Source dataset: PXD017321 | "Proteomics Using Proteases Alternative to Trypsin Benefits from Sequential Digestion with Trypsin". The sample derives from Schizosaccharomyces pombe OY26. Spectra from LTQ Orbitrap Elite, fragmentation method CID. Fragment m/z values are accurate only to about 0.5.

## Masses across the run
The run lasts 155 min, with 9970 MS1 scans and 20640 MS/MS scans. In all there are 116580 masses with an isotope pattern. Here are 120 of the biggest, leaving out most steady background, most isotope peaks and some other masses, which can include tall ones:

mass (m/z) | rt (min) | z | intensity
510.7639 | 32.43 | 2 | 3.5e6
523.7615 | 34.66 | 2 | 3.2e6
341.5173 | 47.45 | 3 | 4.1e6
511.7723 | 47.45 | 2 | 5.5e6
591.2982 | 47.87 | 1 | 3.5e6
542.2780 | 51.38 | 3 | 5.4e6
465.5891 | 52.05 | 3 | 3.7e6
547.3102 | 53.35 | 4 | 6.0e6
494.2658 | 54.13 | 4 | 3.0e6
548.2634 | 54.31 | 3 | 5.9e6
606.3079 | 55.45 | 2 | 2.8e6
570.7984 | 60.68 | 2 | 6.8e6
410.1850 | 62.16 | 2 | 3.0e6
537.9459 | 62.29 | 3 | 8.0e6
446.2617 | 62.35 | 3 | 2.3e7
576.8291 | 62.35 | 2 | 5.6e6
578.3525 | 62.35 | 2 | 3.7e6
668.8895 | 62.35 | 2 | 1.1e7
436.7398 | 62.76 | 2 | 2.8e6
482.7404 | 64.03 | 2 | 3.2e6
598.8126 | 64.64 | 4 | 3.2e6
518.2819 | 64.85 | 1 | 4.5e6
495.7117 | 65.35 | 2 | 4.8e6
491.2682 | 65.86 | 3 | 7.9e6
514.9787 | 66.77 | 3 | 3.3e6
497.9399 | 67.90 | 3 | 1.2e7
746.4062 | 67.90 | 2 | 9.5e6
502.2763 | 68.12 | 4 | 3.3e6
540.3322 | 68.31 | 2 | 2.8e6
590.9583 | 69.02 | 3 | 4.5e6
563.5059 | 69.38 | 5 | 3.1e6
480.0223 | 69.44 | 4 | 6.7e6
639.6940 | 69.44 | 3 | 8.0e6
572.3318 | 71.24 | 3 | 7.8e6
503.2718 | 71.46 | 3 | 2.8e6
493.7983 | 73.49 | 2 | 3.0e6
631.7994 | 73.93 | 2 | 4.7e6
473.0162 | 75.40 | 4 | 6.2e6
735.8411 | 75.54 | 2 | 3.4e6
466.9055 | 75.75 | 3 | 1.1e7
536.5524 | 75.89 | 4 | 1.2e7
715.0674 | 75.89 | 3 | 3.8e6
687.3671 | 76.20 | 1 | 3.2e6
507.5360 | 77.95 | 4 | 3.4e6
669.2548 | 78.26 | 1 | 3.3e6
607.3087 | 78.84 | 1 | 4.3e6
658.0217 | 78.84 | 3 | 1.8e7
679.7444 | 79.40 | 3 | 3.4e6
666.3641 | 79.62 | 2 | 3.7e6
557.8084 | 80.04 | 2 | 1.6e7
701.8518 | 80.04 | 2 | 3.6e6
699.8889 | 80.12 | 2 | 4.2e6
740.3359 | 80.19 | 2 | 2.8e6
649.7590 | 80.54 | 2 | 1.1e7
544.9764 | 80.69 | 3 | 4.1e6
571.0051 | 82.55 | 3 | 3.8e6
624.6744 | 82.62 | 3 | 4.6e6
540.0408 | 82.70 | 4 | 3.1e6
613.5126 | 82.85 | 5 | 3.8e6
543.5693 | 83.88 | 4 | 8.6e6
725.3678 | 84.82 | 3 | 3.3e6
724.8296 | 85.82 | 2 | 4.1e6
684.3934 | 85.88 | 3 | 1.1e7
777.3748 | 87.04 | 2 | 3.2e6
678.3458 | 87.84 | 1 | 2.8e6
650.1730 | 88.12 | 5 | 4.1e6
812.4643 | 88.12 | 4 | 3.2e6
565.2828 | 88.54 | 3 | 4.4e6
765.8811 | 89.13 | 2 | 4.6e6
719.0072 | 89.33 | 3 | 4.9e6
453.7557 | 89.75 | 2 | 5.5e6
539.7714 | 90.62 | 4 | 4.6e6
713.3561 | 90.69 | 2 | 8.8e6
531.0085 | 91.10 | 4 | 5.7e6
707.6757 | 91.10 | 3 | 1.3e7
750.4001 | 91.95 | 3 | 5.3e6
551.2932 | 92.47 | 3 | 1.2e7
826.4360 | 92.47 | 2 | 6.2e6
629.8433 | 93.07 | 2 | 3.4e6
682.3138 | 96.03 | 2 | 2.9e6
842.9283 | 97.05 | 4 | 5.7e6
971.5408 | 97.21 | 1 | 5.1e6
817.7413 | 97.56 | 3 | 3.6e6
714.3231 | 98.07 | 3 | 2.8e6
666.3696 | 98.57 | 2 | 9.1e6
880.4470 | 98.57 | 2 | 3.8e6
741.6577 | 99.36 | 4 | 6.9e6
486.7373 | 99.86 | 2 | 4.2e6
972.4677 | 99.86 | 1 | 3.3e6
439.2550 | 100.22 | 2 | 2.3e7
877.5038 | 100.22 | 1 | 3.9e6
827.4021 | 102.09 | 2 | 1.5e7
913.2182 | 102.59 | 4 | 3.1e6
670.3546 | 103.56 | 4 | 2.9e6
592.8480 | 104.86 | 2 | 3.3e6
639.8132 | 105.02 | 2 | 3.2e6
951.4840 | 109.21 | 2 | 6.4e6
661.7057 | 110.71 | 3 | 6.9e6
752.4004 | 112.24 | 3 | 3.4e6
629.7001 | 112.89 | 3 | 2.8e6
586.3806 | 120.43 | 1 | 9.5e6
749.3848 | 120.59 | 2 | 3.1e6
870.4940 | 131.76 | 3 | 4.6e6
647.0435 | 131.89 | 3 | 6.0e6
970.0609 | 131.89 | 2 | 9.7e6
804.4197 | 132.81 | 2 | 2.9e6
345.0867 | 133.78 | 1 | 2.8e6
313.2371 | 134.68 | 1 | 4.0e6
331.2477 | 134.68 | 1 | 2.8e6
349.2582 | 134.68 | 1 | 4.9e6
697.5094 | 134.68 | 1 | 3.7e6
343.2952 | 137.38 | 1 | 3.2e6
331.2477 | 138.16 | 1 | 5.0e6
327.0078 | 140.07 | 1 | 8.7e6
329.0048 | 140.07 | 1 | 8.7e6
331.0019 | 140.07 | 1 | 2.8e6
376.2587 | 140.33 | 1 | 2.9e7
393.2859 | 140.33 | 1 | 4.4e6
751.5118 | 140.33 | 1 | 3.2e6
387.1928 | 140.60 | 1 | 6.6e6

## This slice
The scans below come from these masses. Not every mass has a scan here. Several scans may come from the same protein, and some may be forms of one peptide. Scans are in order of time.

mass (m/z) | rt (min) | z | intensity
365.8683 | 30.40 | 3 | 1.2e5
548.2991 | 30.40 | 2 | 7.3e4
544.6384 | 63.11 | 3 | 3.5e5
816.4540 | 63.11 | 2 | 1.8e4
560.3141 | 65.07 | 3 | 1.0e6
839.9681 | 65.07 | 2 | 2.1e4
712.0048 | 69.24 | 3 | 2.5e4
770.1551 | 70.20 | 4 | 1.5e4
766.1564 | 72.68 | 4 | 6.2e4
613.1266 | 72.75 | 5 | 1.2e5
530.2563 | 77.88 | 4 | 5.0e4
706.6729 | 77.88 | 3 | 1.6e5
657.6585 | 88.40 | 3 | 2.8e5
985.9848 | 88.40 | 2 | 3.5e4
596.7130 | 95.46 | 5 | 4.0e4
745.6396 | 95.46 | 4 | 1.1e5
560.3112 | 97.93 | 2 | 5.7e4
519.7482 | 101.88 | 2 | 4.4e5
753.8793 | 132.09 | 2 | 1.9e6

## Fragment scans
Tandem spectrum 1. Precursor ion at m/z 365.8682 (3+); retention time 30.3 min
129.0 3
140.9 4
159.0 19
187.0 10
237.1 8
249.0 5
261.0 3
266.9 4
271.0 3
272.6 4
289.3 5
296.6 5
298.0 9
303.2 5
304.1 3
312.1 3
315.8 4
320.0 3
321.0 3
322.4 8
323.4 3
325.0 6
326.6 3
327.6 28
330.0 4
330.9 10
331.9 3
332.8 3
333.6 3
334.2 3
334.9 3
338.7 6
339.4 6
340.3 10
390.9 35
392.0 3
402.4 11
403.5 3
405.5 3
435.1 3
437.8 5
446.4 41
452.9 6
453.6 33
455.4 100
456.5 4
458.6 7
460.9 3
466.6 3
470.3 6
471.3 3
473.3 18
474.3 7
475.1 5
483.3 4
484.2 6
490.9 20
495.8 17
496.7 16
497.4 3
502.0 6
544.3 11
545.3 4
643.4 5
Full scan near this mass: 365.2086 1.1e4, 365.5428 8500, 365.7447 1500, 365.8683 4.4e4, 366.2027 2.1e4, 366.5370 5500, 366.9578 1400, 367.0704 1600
Identified fragments:
y3 +VRK 402.4
y4 +A 473.3
y5 +A 544.3
y6 +V 643.4
y7²⁺ +H 390.9
y8²⁺ +E 455.4
y9²⁺ +A 490.9
y9³⁺ 327.6
b2 +DA 187.0
y8-H2O²⁺ 446.4
a2 159.0
b3-H2O or y8-H2O³⁺ 298.0
y3 iso1 403.5
y4 iso1 474.3
y5 iso1 545.3
Putative peptide: DAEHVAAVRK (confidence 99%)
Protein: Phospho-2-dehydro-3-deoxyheptonate aldolase, tyrosine-inhibited (aro4, Q9UT09)

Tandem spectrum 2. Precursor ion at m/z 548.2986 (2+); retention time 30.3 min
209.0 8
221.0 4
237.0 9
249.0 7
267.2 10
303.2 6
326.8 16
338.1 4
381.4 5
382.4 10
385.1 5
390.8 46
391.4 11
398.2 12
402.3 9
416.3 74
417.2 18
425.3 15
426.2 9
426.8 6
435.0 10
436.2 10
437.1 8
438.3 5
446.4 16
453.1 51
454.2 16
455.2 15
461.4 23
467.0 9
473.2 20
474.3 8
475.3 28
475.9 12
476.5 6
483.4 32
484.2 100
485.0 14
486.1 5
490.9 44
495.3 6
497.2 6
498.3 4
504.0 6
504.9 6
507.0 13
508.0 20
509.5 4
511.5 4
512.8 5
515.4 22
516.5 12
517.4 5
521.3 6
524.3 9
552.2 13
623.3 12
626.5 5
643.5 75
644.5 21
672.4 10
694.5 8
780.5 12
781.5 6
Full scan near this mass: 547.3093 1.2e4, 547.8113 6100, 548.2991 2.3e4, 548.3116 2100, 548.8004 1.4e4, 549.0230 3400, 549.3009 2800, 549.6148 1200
The same neutral mass as scan 1, in a different charge state and at about the same time. Shared peaks include that scan's y3, y4, y6, y7²⁺ and y9²⁺.
Identified fragments:
y2 +RK 303.2
y3 +V 402.3
y4 +A 473.2
y6 +VA 643.5
y7 +H 780.5
y7²⁺ 390.8
y9²⁺ +AE 490.9
b4 453.1
b5 +V 552.2
b6 +A 623.3
y6-NH3 626.5
b4 iso1 454.2
y4 iso1 474.3
y6 iso1 644.5
y7 iso1 781.5
Putative peptide: DAEHVAAVRK (confidence 99%)
Protein: Phospho-2-dehydro-3-deoxyheptonate aldolase, tyrosine-inhibited (aro4, Q9UT09)

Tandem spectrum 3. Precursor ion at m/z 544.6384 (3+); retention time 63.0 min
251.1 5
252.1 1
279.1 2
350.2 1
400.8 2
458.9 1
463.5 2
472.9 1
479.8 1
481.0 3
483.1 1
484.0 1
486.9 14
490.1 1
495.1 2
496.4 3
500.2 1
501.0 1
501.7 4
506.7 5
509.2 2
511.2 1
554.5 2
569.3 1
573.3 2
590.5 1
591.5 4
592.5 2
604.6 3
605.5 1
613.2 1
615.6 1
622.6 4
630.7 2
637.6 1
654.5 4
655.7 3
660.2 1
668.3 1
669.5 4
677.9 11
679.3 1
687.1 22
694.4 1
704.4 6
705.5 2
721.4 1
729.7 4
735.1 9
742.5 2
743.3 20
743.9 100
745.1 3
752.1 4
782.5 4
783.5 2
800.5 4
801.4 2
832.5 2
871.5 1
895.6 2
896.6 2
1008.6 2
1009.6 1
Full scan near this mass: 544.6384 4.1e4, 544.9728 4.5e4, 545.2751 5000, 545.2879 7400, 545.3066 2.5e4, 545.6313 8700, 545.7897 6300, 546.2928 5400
Identified fragments:
y7 800.5
y7²⁺ 400.8
b5 591.5
b6 +L 704.4
b11²⁺ 622.6
b12²⁺ +E 687.1
b13²⁺ +L 743.3
y7-H2O 782.5
a2 251.1
b6 iso1 705.5
y7 iso1 801.4
Putative peptide: DYAKLLKPKADELQ (confidence 99%)
Protein: Phospho-2-dehydro-3-deoxyheptonate aldolase, tyrosine-inhibited (aro4, Q9UT09)

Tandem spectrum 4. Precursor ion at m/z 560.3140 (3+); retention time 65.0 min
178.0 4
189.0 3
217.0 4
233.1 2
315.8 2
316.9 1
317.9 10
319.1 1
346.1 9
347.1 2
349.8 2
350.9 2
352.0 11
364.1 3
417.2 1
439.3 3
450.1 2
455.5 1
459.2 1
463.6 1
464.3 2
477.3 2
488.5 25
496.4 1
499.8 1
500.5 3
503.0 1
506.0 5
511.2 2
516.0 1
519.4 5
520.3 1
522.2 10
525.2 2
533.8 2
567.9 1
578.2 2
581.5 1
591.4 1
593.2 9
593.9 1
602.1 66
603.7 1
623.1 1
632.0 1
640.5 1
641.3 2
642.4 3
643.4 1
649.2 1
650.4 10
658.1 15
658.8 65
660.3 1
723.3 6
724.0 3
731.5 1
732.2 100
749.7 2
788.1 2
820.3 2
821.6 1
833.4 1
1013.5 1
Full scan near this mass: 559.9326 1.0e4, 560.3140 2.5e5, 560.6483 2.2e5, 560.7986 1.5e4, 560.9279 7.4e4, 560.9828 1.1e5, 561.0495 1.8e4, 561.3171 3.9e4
Identified fragments:
y8 820.3
y11²⁺ +ILR 602.1
y12²⁺ +I 658.8
y12³⁺ 439.3
y13²⁺ +F 732.2
y14³⁺ +T 522.2
b2 +DT 217.0
b3 +F 364.1
b14²⁺ 749.7
b3-H2O 346.1
a2 189.0
y13³⁺ or y9²⁺ 488.5
y11-NH3²⁺ or y11-H2O²⁺ 593.2
Putative peptide: DTFIILRGGKKGPNY (confidence 99%)
Protein: Phospho-2-dehydro-3-deoxyheptonate aldolase, tyrosine-inhibited (aro4, Q9UT09)

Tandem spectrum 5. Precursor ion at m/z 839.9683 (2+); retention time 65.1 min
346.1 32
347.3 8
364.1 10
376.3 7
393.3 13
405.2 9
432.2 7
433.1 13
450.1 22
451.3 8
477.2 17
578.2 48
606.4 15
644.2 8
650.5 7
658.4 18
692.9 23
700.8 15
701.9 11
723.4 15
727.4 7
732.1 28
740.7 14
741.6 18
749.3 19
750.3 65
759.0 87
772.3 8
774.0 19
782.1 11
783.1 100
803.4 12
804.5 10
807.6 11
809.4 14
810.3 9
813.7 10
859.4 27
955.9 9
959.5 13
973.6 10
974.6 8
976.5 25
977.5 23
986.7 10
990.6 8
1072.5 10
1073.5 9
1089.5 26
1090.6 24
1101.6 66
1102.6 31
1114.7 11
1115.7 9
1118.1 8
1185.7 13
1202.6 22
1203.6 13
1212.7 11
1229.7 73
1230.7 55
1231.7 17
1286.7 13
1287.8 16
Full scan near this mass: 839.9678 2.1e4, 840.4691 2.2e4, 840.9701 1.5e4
The same neutral mass as scan 4, at another charge and at about the same time. The peaks in common include scan 4's b3, y12²⁺ and y13²⁺.
Identified fragments:
y4 450.1
y5 +K 578.2
y9 976.5
y10 +L 1089.5
y11 +I 1202.6
y12²⁺ +I 658.4
y13²⁺ +F 732.1
b3 +DTF 364.1
b4 +I 477.2
b7 +ILR 859.4
b9 +GG 973.6
b10 +K 1101.6
b11 +K 1229.7
b12 +G 1286.7
y3-NH3 376.3
y4-H2O 432.2
y9-NH3 959.5
y11-NH3 1185.7
b3-H2O 346.1
b11-NH3 1212.7
y4 iso1 451.3
b10 iso1 1102.6
y11 iso1 1203.6
b11 iso1 1230.7
Putative peptide: DTFIILRGGKKGPNY (confidence 99%)
Protein: Phospho-2-dehydro-3-deoxyheptonate aldolase, tyrosine-inhibited (aro4, Q9UT09)

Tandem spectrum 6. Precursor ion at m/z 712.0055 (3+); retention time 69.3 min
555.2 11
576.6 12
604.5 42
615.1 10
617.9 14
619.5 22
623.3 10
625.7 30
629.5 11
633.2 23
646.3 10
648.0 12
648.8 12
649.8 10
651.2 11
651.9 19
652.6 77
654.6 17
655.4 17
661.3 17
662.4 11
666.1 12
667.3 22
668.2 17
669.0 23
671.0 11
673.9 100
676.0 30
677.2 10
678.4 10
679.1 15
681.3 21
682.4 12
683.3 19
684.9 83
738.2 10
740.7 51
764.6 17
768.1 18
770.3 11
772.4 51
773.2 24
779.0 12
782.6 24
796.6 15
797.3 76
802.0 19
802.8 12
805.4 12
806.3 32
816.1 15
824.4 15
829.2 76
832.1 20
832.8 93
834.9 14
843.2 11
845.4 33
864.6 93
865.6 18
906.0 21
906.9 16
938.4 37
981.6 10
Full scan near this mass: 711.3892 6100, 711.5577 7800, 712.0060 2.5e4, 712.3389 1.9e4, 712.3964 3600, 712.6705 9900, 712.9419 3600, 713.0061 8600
Identified fragments:
y12²⁺ 772.4
y13²⁺ +I 829.2
y14²⁺ +A 864.6
y15²⁺ +F 938.4
y15³⁺ 625.7
y16²⁺ +S 981.6
y17³⁺ +G 673.9
Putative peptide: DGSFAINKGIRMARQM(ox)YC(cam) (confidence 75%) or DGSFAINKGIRM(ox)ARQMYC(cam) (confidence 15%)
Protein: Phospho-2-dehydro-3-deoxyheptonate aldolase, tyrosine-inhibited (aro4, Q9UT09)

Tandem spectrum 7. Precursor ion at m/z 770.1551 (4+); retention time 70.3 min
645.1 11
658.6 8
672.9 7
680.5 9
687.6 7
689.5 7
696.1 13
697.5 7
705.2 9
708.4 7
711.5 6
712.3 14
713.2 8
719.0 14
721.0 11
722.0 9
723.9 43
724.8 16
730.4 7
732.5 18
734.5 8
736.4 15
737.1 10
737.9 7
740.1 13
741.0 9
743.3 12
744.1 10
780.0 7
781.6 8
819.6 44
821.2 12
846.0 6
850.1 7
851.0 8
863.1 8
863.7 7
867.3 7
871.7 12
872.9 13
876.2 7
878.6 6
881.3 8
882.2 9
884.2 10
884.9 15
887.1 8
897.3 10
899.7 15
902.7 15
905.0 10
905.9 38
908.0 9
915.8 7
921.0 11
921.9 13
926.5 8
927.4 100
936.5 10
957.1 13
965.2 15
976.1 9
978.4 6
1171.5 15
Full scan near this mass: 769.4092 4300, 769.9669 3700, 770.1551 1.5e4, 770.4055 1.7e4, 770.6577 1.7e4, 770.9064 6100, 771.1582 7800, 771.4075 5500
Identified fragments:
y8 936.5
b15²⁺ 737.1
Putative peptide: DAIGATAHPHTMLGVTKQGLAAITM(ox)TRGNK (confidence 85%)
Protein: Phospho-2-dehydro-3-deoxyheptonate aldolase, tyrosine-inhibited (aro4, Q9UT09)

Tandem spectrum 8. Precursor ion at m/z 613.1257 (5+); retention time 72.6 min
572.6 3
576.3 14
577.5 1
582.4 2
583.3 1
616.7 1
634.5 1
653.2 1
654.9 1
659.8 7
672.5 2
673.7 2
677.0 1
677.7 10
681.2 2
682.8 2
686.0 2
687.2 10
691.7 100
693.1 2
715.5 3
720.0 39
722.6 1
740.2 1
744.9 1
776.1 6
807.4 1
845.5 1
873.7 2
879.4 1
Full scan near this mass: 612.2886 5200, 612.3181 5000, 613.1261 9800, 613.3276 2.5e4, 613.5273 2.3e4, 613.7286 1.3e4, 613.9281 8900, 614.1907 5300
Identified fragments:
y22³⁺ 776.1
b14²⁺ 687.2
b7-H2O 582.4
b7-H2O iso1 583.3
Putative peptide: DAIGATAHPHTMLGVTKQGLAAITMTRGNK (confidence 60%)
Protein: Phospho-2-dehydro-3-deoxyheptonate aldolase, tyrosine-inhibited (aro4, Q9UT09), if the peptide is right

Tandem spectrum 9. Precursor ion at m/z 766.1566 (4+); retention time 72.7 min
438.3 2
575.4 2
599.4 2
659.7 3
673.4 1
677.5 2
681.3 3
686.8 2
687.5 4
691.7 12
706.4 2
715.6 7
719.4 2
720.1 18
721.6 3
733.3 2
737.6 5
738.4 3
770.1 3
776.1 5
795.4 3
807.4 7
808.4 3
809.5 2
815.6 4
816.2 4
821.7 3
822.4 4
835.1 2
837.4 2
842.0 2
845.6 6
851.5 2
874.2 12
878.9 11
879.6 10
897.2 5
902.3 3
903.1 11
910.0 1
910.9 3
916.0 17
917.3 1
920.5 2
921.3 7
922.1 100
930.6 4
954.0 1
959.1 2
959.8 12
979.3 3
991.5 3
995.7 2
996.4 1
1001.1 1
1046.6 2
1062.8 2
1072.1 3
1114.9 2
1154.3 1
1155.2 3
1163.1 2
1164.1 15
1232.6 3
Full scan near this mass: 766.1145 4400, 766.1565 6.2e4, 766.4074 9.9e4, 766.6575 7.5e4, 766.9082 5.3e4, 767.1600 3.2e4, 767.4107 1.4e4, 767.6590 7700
Identified fragments:
y6 706.4
y7 +T 807.4
y8 +I 920.5
y9 +A 991.5
y12 +GLA 1232.6
y15²⁺ +TKQ 795.4
y25³⁺ 878.9
y7 iso1 808.4
Putative peptide: DAIGATAHPHTMLGVTKQGLAAITMTRGNK (confidence 99%)
Protein: Phospho-2-dehydro-3-deoxyheptonate aldolase, tyrosine-inhibited (aro4, Q9UT09)

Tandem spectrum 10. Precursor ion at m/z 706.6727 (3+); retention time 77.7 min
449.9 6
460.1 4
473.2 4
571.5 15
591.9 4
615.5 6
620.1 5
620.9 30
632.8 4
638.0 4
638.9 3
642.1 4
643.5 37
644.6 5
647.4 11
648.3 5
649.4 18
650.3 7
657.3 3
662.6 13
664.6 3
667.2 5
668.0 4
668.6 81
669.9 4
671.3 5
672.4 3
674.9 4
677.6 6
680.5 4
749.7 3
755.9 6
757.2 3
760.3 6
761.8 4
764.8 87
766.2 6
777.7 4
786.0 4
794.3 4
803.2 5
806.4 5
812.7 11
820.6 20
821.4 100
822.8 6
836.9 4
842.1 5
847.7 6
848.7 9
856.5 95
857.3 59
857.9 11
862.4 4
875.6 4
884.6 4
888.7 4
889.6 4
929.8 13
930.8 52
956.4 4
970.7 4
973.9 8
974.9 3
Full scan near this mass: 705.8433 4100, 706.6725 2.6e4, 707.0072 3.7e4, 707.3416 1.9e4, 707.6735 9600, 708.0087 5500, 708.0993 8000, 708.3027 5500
Identified fragments:
y3 +MYC(cam) 473.2
y5 +RQ 757.2
y10²⁺ 643.5
y12²⁺ +NK 764.8
y13²⁺ +I 821.4
y14²⁺ +A 856.5
y15²⁺ +F 929.8
y16²⁺ +S 973.9
y16³⁺ 649.4
y17³⁺ +G 668.6
b17³⁺ 647.4
b11-H2O²⁺ or y14³⁺ 571.5
Putative peptide: DGSFAINKGIRMARQMYC(cam) (confidence 99%)
Protein: Phospho-2-dehydro-3-deoxyheptonate aldolase, tyrosine-inhibited (aro4, Q9UT09)

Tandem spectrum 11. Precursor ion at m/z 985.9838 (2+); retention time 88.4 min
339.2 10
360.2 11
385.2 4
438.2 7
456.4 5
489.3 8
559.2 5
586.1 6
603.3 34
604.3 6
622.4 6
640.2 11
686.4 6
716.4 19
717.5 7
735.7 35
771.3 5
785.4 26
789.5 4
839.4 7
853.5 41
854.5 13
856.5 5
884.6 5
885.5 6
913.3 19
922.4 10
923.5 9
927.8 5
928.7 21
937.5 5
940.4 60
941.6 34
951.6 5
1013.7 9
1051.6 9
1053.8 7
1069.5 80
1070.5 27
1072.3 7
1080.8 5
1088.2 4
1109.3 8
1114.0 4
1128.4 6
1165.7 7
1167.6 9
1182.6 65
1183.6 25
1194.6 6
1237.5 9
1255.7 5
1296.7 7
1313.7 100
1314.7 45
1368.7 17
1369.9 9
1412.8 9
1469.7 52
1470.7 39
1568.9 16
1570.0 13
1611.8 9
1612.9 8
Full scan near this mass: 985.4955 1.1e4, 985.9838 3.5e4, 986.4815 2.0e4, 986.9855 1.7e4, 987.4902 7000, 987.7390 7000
Identified fragments:
y3 +GRQ 360.2
y4 +E 489.3
y5 +N 603.3
y6 +I 716.4
y7 +H 853.5
y8 +S 940.4
y9 +E 1069.5
y10 +I 1182.6
y11 +M 1313.7
y12 +V 1412.8
y13 +G 1469.7
y13²⁺ 735.7
y14 +V 1568.9
y14²⁺ 785.4
y17²⁺ +SSI 928.7
b6 559.2
b8 +VM 789.5
b12 1255.7
b13 +I 1368.7
b15 +NE 1611.8
b17²⁺ +GR 913.3
y8-H2O 922.4
y9-H2O 1051.6
y10-NH3 1165.7
y11-NH3 1296.7
b4-H2O 385.2
b7-H2O 640.2
b8-H2O 771.3
b9-H2O 884.6
y5 iso1 604.3
y6 iso1 717.5
y7 iso1 854.5
y8 iso1 941.6
y9 iso1 1070.5
y10 iso1 1183.6
y11 iso1 1314.7
y13 iso1 1470.7
y14 iso1 1570.0
b15 iso1 1612.9
Putative peptide: DSSIVGVMIESHINEGRQ (confidence 99%)
Protein: Phospho-2-dehydro-3-deoxyheptonate aldolase, tyrosine-inhibited (aro4, Q9UT09)

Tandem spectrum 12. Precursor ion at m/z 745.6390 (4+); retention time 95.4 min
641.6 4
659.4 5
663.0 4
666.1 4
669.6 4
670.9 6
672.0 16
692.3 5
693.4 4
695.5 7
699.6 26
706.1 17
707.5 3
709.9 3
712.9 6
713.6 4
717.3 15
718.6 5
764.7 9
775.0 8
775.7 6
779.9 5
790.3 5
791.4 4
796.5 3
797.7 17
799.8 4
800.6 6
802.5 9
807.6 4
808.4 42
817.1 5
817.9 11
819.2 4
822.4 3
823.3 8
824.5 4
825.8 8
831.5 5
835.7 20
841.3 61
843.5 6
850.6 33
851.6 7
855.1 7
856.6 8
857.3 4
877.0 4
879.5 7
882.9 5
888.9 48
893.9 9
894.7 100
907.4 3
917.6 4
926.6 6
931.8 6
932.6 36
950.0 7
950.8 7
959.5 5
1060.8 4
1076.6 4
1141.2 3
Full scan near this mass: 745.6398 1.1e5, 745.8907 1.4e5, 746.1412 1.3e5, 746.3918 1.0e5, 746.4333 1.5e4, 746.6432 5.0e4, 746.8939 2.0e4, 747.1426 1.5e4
Identified fragments:
y15²⁺ 856.6
y19³⁺ 775.0
Putative peptide: DALC(cam)VVMRC(cam)YLEKPRTTIGWKGLVN (confidence 90%)
Protein: Phospho-2-dehydro-3-deoxyheptonate aldolase, tyrosine-inhibited (aro4, Q9UT09)

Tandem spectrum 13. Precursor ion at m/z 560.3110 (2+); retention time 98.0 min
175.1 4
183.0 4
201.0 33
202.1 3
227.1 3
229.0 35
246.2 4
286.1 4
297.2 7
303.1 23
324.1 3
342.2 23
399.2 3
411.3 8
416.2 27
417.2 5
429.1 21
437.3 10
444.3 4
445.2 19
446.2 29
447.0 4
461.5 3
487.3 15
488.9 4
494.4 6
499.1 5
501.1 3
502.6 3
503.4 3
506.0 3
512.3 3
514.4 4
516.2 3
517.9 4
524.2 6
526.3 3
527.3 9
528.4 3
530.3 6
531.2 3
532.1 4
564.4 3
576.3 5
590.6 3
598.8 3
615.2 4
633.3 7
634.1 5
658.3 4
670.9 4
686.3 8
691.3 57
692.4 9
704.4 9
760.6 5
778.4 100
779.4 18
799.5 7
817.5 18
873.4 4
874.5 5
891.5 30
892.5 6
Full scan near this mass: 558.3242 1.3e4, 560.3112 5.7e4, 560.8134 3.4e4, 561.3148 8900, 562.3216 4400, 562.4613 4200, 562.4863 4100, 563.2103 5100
Identified fragments:
y1 +R 175.1
y2 +A 246.2
y3 +G 303.1
y4 +I 416.2
y5 +A 487.3
y7 +FG 691.3
y8 +S 778.4
y9 +L 891.5
y9²⁺ 446.2
b2 +DL 229.0
b3 +L 342.2
b4 +S 429.1
b5 +F 576.3
b6 +G 633.3
b7 +A 704.4
b8 +I 817.5
y3-NH3 286.1
y4-NH3 399.2
y6-H2O 526.3
y6-NH3 527.3
y9-H2O 873.4
y9-H2O²⁺ 437.3
b3-H2O 324.1
b6-H2O 615.2
b7-H2O 686.3
b8-H2O 799.5
a2 201.0
y4 iso1 417.2
y6-NH3 iso1 528.4
y7 iso1 692.4
y8 iso1 779.4
y9 iso1 892.5
Putative peptide: DLLSFGAIGAR (confidence 99%)
Protein: Phospho-2-dehydro-3-deoxyheptonate aldolase, tyrosine-inhibited (aro4, Q9UT09)

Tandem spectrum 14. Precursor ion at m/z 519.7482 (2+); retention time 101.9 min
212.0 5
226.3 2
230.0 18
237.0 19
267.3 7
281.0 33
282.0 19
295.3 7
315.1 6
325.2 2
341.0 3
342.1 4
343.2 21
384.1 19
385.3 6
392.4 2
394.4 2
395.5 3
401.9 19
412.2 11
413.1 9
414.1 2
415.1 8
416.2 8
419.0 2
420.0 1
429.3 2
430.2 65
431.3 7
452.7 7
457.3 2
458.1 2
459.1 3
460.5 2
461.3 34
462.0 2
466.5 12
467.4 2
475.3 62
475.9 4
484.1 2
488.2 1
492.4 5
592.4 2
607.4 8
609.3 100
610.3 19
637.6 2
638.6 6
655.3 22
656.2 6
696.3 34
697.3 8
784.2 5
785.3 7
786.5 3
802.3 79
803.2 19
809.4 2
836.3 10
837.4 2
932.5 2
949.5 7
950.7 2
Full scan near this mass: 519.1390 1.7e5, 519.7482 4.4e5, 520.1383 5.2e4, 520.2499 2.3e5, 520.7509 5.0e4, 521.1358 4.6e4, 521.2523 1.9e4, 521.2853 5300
Identified fragments:
y2 +FA 237.0
y3 +F 384.1
y5 +PQ 609.3
y6 +S 696.3
b2 +DN 230.0
b3 +I 343.2
b4 +S 430.2
b6 +PQ 655.3
b7 +F 802.3
b8 +F 949.5
b2-H2O 212.0
b4-H2O 412.2
b7-NH3 785.3
b8-NH3 932.5
a3 315.1
y3 iso1 385.3
b4 iso1 431.3
y5 iso1 610.3
b6 iso1 656.2
y6 iso1 697.3
b7-NH3 iso1 786.5
b7 iso1 803.2
b8 iso1 950.7
Putative peptide: DNISPQFFA (confidence 99%)
Protein: Phospho-2-dehydro-3-deoxyheptonate aldolase, tyrosine-inhibited (aro4, Q9UT09)

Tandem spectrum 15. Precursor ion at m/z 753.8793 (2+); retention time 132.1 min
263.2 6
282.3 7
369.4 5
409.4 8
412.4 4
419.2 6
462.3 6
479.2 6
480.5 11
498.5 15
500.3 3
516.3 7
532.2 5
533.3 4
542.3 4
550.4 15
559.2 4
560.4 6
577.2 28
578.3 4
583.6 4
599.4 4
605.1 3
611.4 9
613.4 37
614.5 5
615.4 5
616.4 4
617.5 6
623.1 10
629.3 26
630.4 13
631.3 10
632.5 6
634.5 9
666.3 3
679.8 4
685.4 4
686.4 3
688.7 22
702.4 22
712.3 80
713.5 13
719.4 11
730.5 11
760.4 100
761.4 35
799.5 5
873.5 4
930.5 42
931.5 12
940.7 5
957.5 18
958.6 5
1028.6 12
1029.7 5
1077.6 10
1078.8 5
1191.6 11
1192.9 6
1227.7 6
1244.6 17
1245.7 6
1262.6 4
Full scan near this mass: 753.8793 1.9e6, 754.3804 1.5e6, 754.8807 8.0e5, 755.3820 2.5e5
Identified fragments:
y2 +ML 263.2
y4 +SE 479.2
y5 +A 550.4
y7 +PL 760.4
y8 +I 873.5
y9 +G 930.5
y10 +F 1077.6
y11 +N 1191.6
b5 577.2
b6 +G 634.5
b9 +IPL 957.5
b10 +A 1028.6
b12 +SE 1244.6
y5-H2O 532.2
b5-H2O 559.2
b5-NH3 560.4
b12-NH3 1227.7
a7 719.4
b5 iso1 578.3
y7 iso1 761.4
y9 iso1 931.5
b9 iso1 958.6
b10 iso1 1029.7
b12 iso1 1245.7
Putative peptide: DVTNFGIPLASEML (confidence 99%)
Protein: Phospho-2-dehydro-3-deoxyheptonate aldolase, tyrosine-inhibited (aro4, Q9UT09)

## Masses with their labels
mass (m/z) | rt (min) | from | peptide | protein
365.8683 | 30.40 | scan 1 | DAEHVAAVRK | aro4
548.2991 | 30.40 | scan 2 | DAEHVAAVRK | aro4
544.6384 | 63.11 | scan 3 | DYAKLLKPKADELQ | aro4
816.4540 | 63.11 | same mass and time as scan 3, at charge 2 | DYAKLLKPKADELQ | aro4
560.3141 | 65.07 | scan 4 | DTFIILRGGKKGPNY | aro4
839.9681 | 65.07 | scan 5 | DTFIILRGGKKGPNY | aro4
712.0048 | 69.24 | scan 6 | DGSFAINKGIRMARQM(ox)YC(cam) (site uncertain) | aro4
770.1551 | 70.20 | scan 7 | DAIGATAHPHTMLGVTKQGLAAITM(ox)TRGNK | aro4
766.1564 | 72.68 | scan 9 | DAIGATAHPHTMLGVTKQGLAAITMTRGNK | aro4
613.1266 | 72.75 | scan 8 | DAIGATAHPHTMLGVTKQGLAAITMTRGNK (uncertain) | aro4, if the peptide is right
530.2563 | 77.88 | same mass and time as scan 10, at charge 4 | DGSFAINKGIRMARQMYC(cam) | aro4
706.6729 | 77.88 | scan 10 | DGSFAINKGIRMARQMYC(cam) | aro4
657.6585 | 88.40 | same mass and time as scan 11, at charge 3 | DSSIVGVMIESHINEGRQ | aro4
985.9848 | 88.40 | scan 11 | DSSIVGVMIESHINEGRQ | aro4
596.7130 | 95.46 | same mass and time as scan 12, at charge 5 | DALC(cam)VVMRC(cam)YLEKPRTTIGWKGLVN | aro4
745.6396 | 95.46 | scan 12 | DALC(cam)VVMRC(cam)YLEKPRTTIGWKGLVN | aro4
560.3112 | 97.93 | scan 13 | DLLSFGAIGAR | aro4
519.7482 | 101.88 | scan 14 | DNISPQFFA | aro4
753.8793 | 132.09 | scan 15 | DVTNFGIPLASEML | aro4

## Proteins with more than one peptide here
- Scans 1, 2, 3, 4, 5, 6, 7, 9, 10, 11, 12, 13, 14 and 15: 10 peptides of Phospho-2-dehydro-3-deoxyheptonate aldolase, tyrosine-inhibited (aro4, Q9UT09). These scans cover residues 83-121, 126-177, 210-264 and 306-323 of its 372 residues. Scan 8 may belong here too.